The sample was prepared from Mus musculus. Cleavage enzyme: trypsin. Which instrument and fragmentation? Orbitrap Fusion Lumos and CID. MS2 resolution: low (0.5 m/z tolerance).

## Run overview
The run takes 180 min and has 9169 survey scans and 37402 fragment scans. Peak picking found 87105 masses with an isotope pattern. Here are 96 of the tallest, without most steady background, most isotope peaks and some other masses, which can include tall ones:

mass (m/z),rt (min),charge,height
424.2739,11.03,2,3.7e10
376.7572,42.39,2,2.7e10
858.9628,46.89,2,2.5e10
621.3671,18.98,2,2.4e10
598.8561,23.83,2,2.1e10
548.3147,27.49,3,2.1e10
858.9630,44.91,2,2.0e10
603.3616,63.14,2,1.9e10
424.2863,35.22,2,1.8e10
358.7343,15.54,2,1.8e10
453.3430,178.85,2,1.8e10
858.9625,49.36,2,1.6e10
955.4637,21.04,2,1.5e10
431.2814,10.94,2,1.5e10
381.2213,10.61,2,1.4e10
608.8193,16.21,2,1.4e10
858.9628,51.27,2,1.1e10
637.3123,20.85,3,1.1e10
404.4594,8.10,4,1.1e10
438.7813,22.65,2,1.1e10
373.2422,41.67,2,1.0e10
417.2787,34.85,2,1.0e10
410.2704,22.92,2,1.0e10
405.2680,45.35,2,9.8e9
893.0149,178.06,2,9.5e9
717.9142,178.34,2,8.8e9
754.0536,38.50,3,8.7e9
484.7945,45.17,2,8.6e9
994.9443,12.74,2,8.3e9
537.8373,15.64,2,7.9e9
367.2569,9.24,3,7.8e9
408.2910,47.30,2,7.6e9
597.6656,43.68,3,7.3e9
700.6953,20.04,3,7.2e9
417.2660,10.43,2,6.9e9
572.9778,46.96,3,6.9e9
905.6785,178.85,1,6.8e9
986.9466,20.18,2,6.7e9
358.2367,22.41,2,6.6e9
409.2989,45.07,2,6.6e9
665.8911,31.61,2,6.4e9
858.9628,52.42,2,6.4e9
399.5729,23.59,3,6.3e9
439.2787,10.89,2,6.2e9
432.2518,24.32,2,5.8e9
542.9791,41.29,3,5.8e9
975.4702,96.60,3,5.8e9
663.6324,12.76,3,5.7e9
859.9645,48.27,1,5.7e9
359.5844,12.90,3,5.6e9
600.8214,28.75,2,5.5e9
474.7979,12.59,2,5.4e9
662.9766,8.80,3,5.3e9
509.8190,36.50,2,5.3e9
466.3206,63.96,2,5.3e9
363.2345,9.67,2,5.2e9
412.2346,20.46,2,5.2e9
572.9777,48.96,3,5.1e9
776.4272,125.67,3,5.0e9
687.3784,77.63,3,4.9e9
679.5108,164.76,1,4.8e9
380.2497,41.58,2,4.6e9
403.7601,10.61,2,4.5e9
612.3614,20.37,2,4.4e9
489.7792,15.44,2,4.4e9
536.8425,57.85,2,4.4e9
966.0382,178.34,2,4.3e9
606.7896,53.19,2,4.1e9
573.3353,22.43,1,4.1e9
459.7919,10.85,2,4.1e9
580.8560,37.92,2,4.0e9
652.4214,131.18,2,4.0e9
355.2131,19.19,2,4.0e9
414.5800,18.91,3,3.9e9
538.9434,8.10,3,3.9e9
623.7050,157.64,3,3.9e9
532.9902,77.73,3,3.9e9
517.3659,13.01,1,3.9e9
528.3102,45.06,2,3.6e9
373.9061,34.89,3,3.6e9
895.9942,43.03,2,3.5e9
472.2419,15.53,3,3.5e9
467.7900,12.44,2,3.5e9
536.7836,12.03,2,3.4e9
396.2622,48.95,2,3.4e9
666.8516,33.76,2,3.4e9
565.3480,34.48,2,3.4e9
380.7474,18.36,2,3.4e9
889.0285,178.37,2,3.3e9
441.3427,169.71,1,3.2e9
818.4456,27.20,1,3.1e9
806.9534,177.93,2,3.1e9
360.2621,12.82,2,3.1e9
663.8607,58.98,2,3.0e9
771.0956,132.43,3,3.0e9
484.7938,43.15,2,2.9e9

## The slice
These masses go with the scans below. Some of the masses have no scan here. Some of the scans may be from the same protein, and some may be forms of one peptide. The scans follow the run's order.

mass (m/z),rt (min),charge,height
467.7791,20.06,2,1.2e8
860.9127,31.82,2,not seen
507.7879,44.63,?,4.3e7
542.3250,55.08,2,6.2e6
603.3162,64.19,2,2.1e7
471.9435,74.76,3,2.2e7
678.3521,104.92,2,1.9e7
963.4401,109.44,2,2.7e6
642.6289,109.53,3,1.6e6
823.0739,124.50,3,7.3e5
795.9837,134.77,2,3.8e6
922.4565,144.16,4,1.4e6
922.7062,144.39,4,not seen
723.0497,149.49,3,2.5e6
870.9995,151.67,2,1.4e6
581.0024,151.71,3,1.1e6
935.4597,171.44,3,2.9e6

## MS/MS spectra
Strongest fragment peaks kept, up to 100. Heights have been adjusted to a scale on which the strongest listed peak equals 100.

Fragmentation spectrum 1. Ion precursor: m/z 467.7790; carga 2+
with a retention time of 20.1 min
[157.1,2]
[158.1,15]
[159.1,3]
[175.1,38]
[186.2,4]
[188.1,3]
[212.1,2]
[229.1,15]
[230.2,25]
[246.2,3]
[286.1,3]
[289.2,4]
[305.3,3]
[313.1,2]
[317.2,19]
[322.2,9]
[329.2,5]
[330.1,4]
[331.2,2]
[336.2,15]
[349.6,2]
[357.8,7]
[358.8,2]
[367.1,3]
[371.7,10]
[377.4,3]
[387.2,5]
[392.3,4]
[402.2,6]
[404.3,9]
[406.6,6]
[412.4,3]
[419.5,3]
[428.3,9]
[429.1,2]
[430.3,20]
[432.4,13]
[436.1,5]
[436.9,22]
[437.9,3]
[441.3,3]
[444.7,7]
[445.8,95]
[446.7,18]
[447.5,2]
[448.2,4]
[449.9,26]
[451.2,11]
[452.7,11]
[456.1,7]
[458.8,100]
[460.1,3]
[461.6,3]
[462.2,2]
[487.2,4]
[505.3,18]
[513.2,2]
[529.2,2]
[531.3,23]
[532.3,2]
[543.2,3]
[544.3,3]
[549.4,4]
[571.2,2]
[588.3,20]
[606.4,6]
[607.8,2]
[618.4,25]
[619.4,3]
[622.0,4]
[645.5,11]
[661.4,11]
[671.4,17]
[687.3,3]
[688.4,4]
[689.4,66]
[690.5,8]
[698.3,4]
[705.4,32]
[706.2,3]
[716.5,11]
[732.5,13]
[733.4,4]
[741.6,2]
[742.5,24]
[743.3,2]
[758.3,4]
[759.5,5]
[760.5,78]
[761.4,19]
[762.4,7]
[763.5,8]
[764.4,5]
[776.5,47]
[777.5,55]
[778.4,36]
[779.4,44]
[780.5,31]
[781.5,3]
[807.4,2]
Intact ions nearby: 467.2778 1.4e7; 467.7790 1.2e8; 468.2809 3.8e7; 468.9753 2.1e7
Peaks accounted for: y1 +R = 175.1 | y2 +A = 246.2 | y4 +GT = 404.3 | y5 +T = 505.3 | y6 +L = 618.4 | b1 +[TMT6plex]-S = 317.2 | b2 +L = 430.3 | b3 +T = 531.3 | b4 +G = 588.3 | b5 +T = 689.4 | b6 +A = 760.5 | y1-NH3 = 158.1 | y2-NH3 = 229.1 | y3-H2O = 329.2 | y4-NH3 = 387.2 | y5-H2O = 487.2 | b2-H2O = 412.4 | b5-H2O = 671.4 | b6-H2O = 742.5 | a1 = 289.2 | a2 = 402.2 | a5 = 661.4 | prec-H2O++ = 458.8 | b3 iso1 = 532.3 | y6 iso1 = 619.4 | b5 iso1 = 690.5 | b6-H2O iso1 = 743.3 | b6 iso1 = 761.4
Shortlist: {"[TMT6plex]-SLTGTAR": "95%"}

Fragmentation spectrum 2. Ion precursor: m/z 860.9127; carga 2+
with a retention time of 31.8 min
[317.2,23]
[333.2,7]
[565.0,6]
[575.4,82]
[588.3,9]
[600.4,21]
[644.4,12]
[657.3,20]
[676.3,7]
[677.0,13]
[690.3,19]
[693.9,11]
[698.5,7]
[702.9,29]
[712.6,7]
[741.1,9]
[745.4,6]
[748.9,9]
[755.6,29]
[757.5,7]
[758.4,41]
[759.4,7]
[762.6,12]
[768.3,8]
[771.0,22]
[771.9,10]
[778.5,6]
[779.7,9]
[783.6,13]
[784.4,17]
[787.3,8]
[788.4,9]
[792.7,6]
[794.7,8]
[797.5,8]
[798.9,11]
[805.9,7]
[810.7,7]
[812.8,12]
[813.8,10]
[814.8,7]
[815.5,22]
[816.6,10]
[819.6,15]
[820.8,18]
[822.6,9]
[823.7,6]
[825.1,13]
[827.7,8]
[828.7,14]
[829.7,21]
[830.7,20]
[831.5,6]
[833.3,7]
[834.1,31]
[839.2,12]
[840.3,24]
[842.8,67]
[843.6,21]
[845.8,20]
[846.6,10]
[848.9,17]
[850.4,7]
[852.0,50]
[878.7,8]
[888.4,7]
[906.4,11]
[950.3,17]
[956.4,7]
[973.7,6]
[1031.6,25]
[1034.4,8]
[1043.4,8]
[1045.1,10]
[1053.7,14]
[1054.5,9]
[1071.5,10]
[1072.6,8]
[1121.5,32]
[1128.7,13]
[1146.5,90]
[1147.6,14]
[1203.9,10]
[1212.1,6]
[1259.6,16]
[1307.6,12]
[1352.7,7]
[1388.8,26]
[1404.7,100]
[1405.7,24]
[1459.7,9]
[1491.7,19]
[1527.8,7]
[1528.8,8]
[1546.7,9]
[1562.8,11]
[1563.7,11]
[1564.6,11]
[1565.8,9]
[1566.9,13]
Peaks accounted for: y3 +ASR = 333.2 | y5 +IE = 575.4 | y6 +D = 690.3 | y8 +SE = 906.4 | y9 +Q = 1034.4 | y10 +S = 1121.5 | y12 +GE = 1307.6 | y13 +P = 1404.7 | y13++ = 702.9 | b1 +[TMT6plex]-S = 317.2 | b4 +PGE = 600.4 | b6 +SQ = 815.5 | b8 +SE = 1031.6 | b9 +D = 1146.5 | b10 +I = 1259.6 | b11 +E = 1388.8 | b12 +A = 1459.7 | b13 +S = 1546.7 | y8-H2O = 888.4 | b6-H2O = 797.5 | b13-H2O = 1528.8 | a6 = 787.3 | prec-H2O++ = 852.0 | b6 iso1 = 816.6 | b9 iso1 = 1147.6 | y13 iso1 = 1405.7
Shortlist: {"[TMT6plex]-SPGESQSEDIEASR": "99%"}

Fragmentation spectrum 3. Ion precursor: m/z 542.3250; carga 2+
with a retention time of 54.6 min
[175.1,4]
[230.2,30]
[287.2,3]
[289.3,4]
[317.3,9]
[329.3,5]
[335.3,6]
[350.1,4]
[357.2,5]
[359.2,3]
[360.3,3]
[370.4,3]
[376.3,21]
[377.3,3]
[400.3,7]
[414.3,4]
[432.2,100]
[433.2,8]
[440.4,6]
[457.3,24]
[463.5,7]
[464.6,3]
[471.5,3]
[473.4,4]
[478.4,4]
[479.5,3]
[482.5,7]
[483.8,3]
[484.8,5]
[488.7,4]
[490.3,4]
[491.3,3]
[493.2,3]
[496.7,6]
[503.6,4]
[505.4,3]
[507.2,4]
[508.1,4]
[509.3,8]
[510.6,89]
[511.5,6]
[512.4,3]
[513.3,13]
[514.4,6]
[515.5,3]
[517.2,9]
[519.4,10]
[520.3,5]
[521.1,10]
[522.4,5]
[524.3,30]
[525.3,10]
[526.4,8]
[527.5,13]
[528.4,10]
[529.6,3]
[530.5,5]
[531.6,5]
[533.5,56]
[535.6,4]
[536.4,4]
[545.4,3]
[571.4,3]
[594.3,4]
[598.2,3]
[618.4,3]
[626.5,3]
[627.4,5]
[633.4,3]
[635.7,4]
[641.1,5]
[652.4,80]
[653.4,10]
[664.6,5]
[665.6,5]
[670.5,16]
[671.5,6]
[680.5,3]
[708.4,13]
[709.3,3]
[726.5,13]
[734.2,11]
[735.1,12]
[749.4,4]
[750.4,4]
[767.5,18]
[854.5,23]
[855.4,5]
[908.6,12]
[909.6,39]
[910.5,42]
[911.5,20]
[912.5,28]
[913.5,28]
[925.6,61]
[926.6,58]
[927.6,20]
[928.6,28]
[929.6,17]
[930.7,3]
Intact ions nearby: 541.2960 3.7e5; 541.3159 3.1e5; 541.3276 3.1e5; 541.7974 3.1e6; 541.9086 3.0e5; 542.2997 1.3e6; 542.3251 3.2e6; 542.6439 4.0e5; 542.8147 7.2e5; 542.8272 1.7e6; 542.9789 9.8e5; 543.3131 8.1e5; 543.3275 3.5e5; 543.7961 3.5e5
Peaks accounted for: no ion series assigned
Shortlist: unidentified

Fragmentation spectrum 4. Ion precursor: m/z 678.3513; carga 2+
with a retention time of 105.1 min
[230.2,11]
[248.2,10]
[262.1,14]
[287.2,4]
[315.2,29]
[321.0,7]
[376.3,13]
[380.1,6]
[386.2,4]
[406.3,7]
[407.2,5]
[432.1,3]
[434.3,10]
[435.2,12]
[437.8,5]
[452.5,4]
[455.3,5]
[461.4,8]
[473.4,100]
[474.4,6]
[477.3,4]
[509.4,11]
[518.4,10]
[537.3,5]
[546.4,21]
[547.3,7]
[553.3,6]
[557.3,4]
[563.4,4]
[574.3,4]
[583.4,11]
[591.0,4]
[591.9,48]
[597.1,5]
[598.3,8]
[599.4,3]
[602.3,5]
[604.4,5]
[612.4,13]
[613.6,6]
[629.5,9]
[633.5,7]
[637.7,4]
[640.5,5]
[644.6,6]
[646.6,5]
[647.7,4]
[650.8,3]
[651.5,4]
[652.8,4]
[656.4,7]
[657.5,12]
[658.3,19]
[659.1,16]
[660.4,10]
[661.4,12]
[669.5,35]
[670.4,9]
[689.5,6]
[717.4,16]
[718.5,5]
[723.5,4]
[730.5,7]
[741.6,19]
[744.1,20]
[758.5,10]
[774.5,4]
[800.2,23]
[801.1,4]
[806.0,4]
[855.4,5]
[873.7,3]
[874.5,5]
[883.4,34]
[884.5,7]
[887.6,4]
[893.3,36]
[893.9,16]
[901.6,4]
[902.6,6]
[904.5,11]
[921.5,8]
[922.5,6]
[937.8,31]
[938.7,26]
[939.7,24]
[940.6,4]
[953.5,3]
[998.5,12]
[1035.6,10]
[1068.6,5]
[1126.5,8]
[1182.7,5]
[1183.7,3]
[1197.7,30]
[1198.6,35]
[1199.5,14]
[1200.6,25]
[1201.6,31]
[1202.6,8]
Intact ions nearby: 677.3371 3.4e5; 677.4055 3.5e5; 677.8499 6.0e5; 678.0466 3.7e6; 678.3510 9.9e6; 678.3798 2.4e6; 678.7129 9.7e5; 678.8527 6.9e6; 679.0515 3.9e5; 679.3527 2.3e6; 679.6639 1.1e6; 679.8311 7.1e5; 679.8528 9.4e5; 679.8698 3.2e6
Peaks accounted for: y1 +K[TMT6plex] = 376.3 | y2 +P = 473.4 | y3 +R = 629.5 | y4 +E = 758.5 | y5 +Y = 921.5 | y6 +N = 1035.6 | y6++ = 518.4 | y7 +F = 1182.7 | y7++ = 591.9 | b2 +[Acetyl]-MF = 321.0 | b3 +N = 435.2 | b4 +Y = 598.3 | b6 +ER = 883.4 | y2-H2O = 455.3 | y3-NH3 = 612.4 | y5-NH3 = 904.5 | prec-H2O++ = 669.5 | y2 iso1 = 474.4 | b4 iso1 = 599.4 | b6 iso1 = 884.5 | y5 iso1 = 922.5 | y7 iso1 = 1183.7
Shortlist: {"[Acetyl]-MFNYERPK[TMT6plex]": "99%"}

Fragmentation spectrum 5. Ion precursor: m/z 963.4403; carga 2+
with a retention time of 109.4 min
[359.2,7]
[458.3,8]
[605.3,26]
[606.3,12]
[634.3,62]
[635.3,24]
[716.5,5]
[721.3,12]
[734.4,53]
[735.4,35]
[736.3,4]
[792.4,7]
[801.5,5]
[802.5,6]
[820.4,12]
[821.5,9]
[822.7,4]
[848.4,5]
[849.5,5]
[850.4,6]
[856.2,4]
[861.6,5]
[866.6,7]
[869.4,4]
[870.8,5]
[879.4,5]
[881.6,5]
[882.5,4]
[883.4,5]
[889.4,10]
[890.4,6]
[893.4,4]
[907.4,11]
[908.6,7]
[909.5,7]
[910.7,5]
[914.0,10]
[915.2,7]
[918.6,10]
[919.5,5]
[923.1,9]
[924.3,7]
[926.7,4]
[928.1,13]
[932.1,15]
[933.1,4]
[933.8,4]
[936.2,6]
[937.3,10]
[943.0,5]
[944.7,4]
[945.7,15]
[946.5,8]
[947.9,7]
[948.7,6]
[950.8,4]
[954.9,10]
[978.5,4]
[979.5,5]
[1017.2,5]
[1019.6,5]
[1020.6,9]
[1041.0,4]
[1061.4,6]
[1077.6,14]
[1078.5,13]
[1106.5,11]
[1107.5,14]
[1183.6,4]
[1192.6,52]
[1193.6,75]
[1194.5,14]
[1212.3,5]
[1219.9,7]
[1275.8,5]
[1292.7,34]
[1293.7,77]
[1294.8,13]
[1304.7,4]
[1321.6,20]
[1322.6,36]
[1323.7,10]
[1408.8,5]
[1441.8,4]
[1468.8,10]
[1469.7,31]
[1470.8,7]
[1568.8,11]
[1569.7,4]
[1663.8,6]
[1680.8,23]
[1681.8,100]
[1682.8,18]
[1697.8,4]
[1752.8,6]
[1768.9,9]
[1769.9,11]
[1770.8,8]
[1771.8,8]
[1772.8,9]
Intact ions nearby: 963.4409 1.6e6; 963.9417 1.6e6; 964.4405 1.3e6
Peaks accounted for: y4 = 458.3 | y5 +F = 605.3 | y6 +E = 734.4 | y7 +D = 849.5 | y9 +AV = 1019.6 | y10 +S = 1106.5 | y12 +SV = 1292.7 | b1 +[TMT6plex]-E = 359.2 | b3 +C[Carbamidomethyl]D = 634.3 | b4 +S = 721.3 | b5 +V = 820.4 | b6 +S = 907.4 | b7 +A = 978.5 | b8 +V = 1077.6 | b9 +D = 1192.6 | b10 +E = 1321.6 | b11 +F = 1468.8 | b13 +PD = 1680.8 | y6-H2O = 716.5 | b5-H2O = 802.5 | b6-H2O = 889.4 | a5 = 792.4 | a6 = 879.4 | a10 = 1293.7 | b3 iso1 = 635.3 | b6 iso1 = 908.6
Shortlist: {"[TMT6plex]-EC[Carbamidomethyl]DSVSAVDEFPDAR": "99%"}

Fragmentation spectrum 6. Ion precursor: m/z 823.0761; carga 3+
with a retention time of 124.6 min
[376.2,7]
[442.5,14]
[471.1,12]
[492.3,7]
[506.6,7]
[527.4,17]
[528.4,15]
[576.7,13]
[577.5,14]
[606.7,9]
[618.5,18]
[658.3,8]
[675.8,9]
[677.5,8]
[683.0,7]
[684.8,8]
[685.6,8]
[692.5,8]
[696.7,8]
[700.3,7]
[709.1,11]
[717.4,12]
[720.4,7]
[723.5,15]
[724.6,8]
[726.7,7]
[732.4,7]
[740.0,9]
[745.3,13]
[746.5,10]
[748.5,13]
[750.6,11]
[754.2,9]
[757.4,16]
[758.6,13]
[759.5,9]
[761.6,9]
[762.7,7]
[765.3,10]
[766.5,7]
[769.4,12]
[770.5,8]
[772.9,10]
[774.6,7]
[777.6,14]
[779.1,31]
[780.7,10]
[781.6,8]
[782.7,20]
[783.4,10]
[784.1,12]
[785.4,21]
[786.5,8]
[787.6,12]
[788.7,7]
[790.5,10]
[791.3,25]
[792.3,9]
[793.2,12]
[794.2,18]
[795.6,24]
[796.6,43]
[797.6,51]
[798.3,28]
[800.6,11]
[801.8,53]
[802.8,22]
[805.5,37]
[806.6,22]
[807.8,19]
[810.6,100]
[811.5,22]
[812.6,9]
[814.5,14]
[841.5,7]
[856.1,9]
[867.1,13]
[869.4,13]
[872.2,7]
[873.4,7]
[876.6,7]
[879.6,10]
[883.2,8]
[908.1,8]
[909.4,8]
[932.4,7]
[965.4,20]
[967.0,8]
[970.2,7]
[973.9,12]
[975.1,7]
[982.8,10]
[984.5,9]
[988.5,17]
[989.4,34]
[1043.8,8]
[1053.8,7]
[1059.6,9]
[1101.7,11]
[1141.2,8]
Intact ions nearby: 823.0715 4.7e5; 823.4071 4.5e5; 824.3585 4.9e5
Peaks accounted for: no ion series assigned
Shortlist: unassigned

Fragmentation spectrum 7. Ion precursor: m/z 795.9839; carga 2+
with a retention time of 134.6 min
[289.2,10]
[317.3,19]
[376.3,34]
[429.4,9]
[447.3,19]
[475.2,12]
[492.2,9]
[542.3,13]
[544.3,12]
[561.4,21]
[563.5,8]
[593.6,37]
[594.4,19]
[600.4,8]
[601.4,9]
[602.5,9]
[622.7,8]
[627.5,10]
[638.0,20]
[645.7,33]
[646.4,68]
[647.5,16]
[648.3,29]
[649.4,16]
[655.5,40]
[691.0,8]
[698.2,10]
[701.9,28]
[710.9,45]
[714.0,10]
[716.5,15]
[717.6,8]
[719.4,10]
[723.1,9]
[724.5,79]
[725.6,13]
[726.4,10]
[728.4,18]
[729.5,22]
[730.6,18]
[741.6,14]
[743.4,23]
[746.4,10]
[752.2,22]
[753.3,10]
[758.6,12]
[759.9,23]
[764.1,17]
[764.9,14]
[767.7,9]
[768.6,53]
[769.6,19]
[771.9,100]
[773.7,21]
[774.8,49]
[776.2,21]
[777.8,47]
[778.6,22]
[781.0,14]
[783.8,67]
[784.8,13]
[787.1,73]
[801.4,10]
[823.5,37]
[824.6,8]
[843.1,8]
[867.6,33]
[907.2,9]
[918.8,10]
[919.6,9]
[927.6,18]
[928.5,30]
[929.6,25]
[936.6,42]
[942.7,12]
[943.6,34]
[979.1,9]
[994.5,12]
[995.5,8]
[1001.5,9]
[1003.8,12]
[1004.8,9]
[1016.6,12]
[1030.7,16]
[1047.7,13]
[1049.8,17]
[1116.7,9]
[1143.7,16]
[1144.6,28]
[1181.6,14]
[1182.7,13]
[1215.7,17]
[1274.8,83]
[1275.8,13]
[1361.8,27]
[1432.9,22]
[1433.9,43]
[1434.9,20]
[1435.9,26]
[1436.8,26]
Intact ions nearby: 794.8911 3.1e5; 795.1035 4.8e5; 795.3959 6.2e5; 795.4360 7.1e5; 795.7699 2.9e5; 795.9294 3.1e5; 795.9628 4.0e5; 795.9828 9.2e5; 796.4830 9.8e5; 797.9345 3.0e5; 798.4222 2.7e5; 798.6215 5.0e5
Peaks accounted for: y1 +K[TMT6plex] = 376.3 | y2 +A = 447.3 | y3 +N = 561.4 | y4 +Y = 724.5 | y5 +V = 823.5 | y6 +L = 936.6 | y7 +L = 1049.8 | y9 +PQ = 1274.8 | y9++ = 638.0 | b1 +[TMT6plex]-S = 317.3 | b3 +PQ = 542.3 | b4 +L = 655.5 | b5 +L = 768.6 | b6 +V = 867.6 | b7 +Y = 1030.7 | b8 +N = 1144.6 | b9 +A = 1215.7 | y3-NH3 = 544.3 | a1 = 289.2 | a4 = 627.5 | prec-H2O++ = 787.1 | y4 iso1 = 725.6 | b5 iso1 = 769.6 | y5 iso1 = 824.6 | y9 iso1 = 1275.8
Shortlist: {"[TMT6plex]-SPQLLVYNAK[TMT6plex]": "99%"}

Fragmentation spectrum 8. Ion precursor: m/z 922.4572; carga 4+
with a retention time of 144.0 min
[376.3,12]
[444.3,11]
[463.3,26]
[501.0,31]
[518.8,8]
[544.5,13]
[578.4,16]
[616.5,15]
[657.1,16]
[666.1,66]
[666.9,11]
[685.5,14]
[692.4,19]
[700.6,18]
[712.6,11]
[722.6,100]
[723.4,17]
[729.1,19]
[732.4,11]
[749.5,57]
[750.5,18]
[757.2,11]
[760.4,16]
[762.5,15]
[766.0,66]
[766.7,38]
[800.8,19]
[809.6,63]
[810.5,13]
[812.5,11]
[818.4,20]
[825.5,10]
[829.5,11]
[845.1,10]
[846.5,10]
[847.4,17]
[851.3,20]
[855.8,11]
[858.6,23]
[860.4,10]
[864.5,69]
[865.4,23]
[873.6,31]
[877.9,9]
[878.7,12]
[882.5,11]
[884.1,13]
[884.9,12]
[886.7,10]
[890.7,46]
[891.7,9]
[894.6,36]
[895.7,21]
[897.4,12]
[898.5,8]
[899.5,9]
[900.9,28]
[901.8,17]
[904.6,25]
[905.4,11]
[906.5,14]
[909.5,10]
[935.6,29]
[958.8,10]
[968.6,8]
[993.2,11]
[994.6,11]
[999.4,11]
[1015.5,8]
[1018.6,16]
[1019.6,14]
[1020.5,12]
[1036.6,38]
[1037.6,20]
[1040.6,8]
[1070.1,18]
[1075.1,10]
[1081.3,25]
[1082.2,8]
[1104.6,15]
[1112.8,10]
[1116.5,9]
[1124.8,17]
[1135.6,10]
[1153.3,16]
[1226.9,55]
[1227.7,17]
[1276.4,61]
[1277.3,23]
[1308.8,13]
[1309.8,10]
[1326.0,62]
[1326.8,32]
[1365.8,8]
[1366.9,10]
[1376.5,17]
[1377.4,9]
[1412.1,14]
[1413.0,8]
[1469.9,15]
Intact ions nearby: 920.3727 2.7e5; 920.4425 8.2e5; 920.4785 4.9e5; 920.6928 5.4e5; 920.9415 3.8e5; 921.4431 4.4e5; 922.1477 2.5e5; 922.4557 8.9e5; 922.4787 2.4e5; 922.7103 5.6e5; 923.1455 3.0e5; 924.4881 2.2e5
Peaks accounted for: y1 +K[TMT6plex] = 376.3 | y2 +S = 463.3 | y3 +D = 578.4 | y4 +N = 692.4 | y5 +G = 749.5 | y6 +N[Deamidated] = 864.5 | y7 +A = 935.6 | y8 +T = 1036.6 | y8++ = 518.8 | y9 +V = 1135.6 | b6++ = 444.3 | b7++ +L = 501.0 | b8++ +S = 544.5 | b10++ +GS = 616.5 | b11++ +V = 666.1 | b12++ +L = 722.6 | b13++ +S = 766.0 | b14++ +S = 809.6 | b17++ +PNS = 958.8 | b18++ +N = 1015.5 | b19++ +M = 1081.3 | b20++ +S = 1124.8 | b21++ +G = 1153.3 | b22++ +M[Oxidation] = 1226.9 | b23++ +V = 1276.4 | b24++ +V = 1326.0 | y5-NH3 = 732.4 | y6-NH3 = 847.4 | y8-H2O = 1018.6 | y5 iso1 = 750.5 | y6 iso1 = 865.4 | y8 iso1 = 1037.6
Shortlist: {"[TMT6plex]-RGSDELLSGSVLSSPNSNMSGM[Oxidation]VVTAN[Deamidated]GNDSK[TMT6plex] picked at isotope +1": "85%"}

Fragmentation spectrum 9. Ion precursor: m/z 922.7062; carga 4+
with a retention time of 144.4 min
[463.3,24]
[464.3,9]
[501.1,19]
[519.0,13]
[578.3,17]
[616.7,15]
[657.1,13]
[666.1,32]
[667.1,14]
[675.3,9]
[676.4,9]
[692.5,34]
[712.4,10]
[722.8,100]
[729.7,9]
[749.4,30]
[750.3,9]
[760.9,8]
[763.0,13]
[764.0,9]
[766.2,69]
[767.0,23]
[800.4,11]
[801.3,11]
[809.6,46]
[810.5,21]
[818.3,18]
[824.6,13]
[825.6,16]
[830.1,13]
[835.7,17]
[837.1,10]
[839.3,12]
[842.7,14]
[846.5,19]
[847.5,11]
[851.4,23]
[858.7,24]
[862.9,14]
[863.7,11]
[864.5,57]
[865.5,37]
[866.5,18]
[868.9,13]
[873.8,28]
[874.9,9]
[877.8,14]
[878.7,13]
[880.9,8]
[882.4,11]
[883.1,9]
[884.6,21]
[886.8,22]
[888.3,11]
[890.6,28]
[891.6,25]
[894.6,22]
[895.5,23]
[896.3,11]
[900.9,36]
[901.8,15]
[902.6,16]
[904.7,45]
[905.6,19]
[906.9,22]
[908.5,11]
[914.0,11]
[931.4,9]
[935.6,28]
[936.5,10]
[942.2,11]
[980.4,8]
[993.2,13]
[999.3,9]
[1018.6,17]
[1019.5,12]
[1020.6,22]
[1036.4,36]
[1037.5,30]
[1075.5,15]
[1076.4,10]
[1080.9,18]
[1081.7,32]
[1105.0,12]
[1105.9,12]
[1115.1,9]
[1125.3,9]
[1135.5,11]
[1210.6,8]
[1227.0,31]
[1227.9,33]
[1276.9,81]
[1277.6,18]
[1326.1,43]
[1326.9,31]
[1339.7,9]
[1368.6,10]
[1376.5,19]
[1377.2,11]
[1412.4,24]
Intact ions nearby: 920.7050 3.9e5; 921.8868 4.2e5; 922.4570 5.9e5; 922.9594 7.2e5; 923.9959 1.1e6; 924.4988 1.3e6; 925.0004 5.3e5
Peaks accounted for: y2 +SK[TMT6plex] = 463.3 | y3 +D = 578.3 | y4 +N = 692.5 | y5 +G = 749.4 | y6 +N[Deamidated] = 864.5 | y7 +A = 935.6 | y8 +T = 1036.4 | y22++ = 1227.9 | b7++ = 501.1 | b11++ = 666.1 | b12++ +L = 722.8 | b13++ +S = 766.2 | b14++ +S = 809.6 | b22++ = 1227.0 | b24++ +VV = 1326.1 | y6-H2O = 846.5 | y8-H2O = 1018.6 | y2 iso1 = 464.3 | y5 iso1 = 750.3 | y6-H2O iso1 = 847.5 | y6 iso1 = 865.5 | y7 iso1 = 936.5
Shortlist: {"[TMT6plex]-RGSDELLSGSVLSSPNSNMSGM[Oxidation]VVTAN[Deamidated]GNDSK[TMT6plex] picked at isotope +2": "60%", "[TMT6plex]-RGSDELLSGSVLSSPNSNMSGM[Oxidation]VVTANGN[Deamidated]DSK[TMT6plex] picked at isotope +2": "15%"}

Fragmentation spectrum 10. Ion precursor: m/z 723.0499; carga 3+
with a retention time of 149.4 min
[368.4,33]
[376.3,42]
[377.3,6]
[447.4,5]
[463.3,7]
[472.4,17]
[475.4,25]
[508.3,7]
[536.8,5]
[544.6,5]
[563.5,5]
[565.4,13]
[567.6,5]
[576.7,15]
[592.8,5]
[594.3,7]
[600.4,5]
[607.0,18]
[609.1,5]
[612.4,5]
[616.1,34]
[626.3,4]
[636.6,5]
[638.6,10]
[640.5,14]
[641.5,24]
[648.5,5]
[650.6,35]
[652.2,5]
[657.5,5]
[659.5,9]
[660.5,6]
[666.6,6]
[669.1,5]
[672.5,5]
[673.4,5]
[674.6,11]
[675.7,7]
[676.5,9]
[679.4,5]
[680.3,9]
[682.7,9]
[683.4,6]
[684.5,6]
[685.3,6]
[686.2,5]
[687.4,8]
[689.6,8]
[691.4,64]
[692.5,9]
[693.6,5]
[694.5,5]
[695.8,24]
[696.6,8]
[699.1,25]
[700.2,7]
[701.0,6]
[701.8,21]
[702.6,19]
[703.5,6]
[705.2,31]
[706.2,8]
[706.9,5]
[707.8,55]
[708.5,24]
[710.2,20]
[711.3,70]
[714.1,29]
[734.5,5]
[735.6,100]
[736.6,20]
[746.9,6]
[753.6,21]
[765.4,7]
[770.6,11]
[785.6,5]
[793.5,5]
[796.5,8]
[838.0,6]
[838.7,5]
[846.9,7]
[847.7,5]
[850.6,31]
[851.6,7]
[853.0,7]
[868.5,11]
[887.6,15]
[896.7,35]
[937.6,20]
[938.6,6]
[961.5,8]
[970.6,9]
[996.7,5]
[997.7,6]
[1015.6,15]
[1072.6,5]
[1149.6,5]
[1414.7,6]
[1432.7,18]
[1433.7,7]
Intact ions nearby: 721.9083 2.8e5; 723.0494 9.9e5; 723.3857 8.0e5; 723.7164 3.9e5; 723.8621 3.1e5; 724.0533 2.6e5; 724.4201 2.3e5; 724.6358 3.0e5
Peaks accounted for: y1 +K[TMT6plex] = 376.3 | y2 +V = 475.4 | y3 +Y = 638.6 | y4 +P = 735.6 | y4++ = 368.4 | y5 +D = 850.6 | y6 +S = 937.6 | y10++ = 650.6 | y11++ +D = 707.8 | b2 +[TMT6plex]-EL = 472.4 | b4 +PA = 640.5 | b5 +L = 753.6 | b6 +D = 868.5 | b7 +M[Oxidation] = 1015.6 | b8 +G = 1072.6 | b9++ +G = 565.4 | b10++ +T = 616.1 | b11++ +S = 659.5 | b12 +D = 1432.7 | b13++ +P = 765.4 | b15++ +YV = 896.7 | y10-H2O++ = 641.5 | y11-H2O++ = 699.1 | b7-H2O = 997.7 | b10-H2O++ = 607.0 | b15-H2O++ = 887.6 | y1 iso1 = 377.3 | y4 iso1 = 736.6 | y5 iso1 = 851.6 | y6 iso1 = 938.6 | b12 iso1 = 1433.7
Shortlist: {"[TMT6plex]-ELPALDM[Oxidation]GGTSDPYVK[TMT6plex]": "99%"}

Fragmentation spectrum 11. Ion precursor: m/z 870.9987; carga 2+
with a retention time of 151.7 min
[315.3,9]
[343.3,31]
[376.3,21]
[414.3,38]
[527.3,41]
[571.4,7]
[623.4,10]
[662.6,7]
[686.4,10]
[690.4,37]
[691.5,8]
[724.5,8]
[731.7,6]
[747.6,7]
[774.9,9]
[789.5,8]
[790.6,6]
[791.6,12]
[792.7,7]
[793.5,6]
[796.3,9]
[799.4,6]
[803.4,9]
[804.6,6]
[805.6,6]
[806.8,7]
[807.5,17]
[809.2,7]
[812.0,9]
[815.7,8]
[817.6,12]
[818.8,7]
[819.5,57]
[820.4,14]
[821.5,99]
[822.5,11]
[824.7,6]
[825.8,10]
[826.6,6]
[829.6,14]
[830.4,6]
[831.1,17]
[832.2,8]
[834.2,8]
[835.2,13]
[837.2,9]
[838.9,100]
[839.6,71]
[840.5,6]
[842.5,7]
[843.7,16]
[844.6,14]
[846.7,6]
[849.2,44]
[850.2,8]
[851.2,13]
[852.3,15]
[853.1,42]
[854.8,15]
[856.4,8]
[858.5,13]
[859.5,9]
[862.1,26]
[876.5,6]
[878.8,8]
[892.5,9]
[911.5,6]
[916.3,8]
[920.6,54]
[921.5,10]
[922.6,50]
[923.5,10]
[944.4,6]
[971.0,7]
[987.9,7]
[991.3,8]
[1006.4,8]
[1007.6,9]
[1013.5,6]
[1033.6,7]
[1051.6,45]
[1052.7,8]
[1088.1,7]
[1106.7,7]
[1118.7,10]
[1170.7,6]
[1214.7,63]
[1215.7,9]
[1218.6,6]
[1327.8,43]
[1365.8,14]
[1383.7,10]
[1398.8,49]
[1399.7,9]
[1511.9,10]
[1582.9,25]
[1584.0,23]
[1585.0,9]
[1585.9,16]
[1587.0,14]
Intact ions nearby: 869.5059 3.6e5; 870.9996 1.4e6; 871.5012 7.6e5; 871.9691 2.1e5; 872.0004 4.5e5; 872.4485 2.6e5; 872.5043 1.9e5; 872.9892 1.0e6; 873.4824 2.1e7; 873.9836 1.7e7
Peaks accounted for: y1 +K[TMT6plex] = 376.3 | y3 +GW[Trp->Kynurenin] = 623.4 | y4 +T = 724.5 | y5 +P = 821.5 | y6 +T = 922.6 | y7 +E = 1051.6 | y8 +Y = 1214.7 | y9 +L = 1327.8 | y10 +A = 1398.8 | b1 +[TMT6plex]-I = 343.3 | b2 +A = 414.3 | b3 +L = 527.3 | b4 +Y = 690.4 | b5 +E = 819.5 | b6 +T = 920.6 | b8 +PT = 1118.7 | b10 +GW[Trp->Kynurenin] = 1365.8 | y7-H2O = 1033.6 | a1 = 315.3 | a4 = 662.6 | prec-H2O++ = 862.1 | b4 iso1 = 691.5 | b5 iso1 = 820.4 | y5 iso1 = 822.5 | b6 iso1 = 921.5 | y6 iso1 = 923.5 | y7 iso1 = 1052.7 | y8 iso1 = 1215.7 | y10 iso1 = 1399.7
Shortlist: {"[TMT6plex]-IALYETPTGW[Trp->Kynurenin]K[TMT6plex]": "90%"}

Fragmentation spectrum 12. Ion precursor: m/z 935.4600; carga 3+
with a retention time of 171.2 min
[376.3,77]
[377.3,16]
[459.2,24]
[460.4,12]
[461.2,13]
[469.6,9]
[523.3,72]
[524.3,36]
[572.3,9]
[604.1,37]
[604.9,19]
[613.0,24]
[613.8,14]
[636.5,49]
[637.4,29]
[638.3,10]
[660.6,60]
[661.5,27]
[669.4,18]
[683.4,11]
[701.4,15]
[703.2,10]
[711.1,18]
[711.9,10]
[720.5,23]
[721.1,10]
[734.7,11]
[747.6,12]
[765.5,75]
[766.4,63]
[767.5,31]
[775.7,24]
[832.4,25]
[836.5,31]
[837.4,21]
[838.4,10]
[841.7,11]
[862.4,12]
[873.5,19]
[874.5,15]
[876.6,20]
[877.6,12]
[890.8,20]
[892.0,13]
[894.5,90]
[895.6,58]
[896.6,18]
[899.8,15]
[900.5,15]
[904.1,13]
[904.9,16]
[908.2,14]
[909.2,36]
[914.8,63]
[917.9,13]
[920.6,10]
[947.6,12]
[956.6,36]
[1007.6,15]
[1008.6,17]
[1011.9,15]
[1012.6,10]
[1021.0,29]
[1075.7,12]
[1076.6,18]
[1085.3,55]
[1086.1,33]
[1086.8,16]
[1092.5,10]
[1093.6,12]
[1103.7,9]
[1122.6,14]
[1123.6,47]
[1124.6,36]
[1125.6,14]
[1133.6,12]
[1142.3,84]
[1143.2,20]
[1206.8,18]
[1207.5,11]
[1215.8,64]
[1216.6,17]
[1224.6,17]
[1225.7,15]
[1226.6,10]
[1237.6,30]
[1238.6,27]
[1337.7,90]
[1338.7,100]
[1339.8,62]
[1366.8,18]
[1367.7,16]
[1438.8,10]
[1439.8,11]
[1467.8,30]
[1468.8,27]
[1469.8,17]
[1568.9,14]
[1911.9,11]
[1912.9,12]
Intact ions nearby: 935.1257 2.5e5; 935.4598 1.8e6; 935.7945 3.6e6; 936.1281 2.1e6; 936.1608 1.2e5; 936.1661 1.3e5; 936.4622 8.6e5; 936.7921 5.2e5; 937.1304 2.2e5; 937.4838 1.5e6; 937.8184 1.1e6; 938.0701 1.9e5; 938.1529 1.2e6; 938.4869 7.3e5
Peaks accounted for: y1 +K[TMT6plex] = 376.3 | y2 +M[Oxidation] = 523.3 | y3 +L = 636.5 | y5 +EE = 894.5 | y6 +I = 1007.6 | y7 +D = 1122.6 | y8 +D = 1237.6 | y9 +E = 1366.8 | y10 +T = 1467.8 | y10++ = 734.7 | y12++ +TI = 841.7 | b5 = 836.5 | b8 +TGE = 1123.6 | b9 +T = 1224.6 | b10 +I = 1337.7 | b10++ = 669.4 | b11 +T = 1438.8 | b17++ = 1085.3 | b10-H2O++ = 660.6 | b11-H2O++ = 711.1 | y4 or b4 = 765.5 | y1 iso1 = 377.3 | b5 iso1 = 837.4 | y5 iso1 = 895.6 | b8 iso1 = 1124.6 | b9 iso1 = 1225.7 | y8 iso1 = 1238.6 | y9 iso1 = 1367.7 | b11 iso1 = 1439.8 | y10 iso1 = 1468.8
Shortlist: {"[TMT6plex]-MM[Dioxidation]LQATGETITEDDIEELM[Oxidation]K[TMT6plex]": "60%", "[TMT6plex]-M[Dioxidation]MLQATGETITEDDIEELM[Oxidation]K[TMT6plex]": "25%"}
The site of the modification is ambiguous.

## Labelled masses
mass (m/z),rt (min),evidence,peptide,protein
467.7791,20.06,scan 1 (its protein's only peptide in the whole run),[TMT6plex]-SLTGTAR,Csnk1g1 (or a close relative) (rests on one peptide)
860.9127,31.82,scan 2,[TMT6plex]-SPGESQSEDIEASR,Ube3a
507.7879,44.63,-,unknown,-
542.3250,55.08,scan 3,unknown,-
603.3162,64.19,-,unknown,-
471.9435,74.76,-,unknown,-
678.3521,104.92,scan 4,[Acetyl]-MFNYERPK[TMT6plex],Myot
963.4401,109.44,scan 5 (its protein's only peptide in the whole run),[TMT6plex]-EC[Carbamidomethyl]DSVSAVDEFPDAR,Otud4 (rests on one peptide)
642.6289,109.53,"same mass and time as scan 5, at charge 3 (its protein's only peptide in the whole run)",[TMT6plex]-EC[Carbamidomethyl]DSVSAVDEFPDAR,Otud4 (rests on one peptide)
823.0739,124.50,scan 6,unknown,-
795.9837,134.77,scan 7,[TMT6plex]-SPQLLVYNAK[TMT6plex],Igkv12-44
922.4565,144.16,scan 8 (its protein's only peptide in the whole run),[TMT6plex]-RGSDELLSGSVLSSPNSNMSGM[Oxidation]VVTAN[Deamidated]GNDSK[TMT6plex] picked at isotope +1,Ptbp2 (rests on one peptide)
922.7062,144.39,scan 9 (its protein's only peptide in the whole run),[TMT6plex]-RGSDELLSGSVLSSPNSNMSGM[Oxidation]VVTAN[Deamidated]GNDSK[TMT6plex] picked at isotope +2 (uncertain),"Ptbp2, if the peptide is right (rests on one peptide)"
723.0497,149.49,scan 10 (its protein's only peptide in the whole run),[TMT6plex]-ELPALDM[Oxidation]GGTSDPYVK[TMT6plex],Syt1 (or a close relative) (rests on one peptide)
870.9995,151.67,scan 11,[TMT6plex]-IALYETPTGW[Trp->Kynurenin]K[TMT6plex],Pgm1
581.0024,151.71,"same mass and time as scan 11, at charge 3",[TMT6plex]-IALYETPTGW[Trp->Kynurenin]K[TMT6plex],Pgm1
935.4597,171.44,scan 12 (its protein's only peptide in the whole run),[TMT6plex]-MM[Dioxidation]LQATGETITEDDIEELM[Oxidation]K[TMT6plex] (site uncertain),Tnnc1 (rests on one peptide)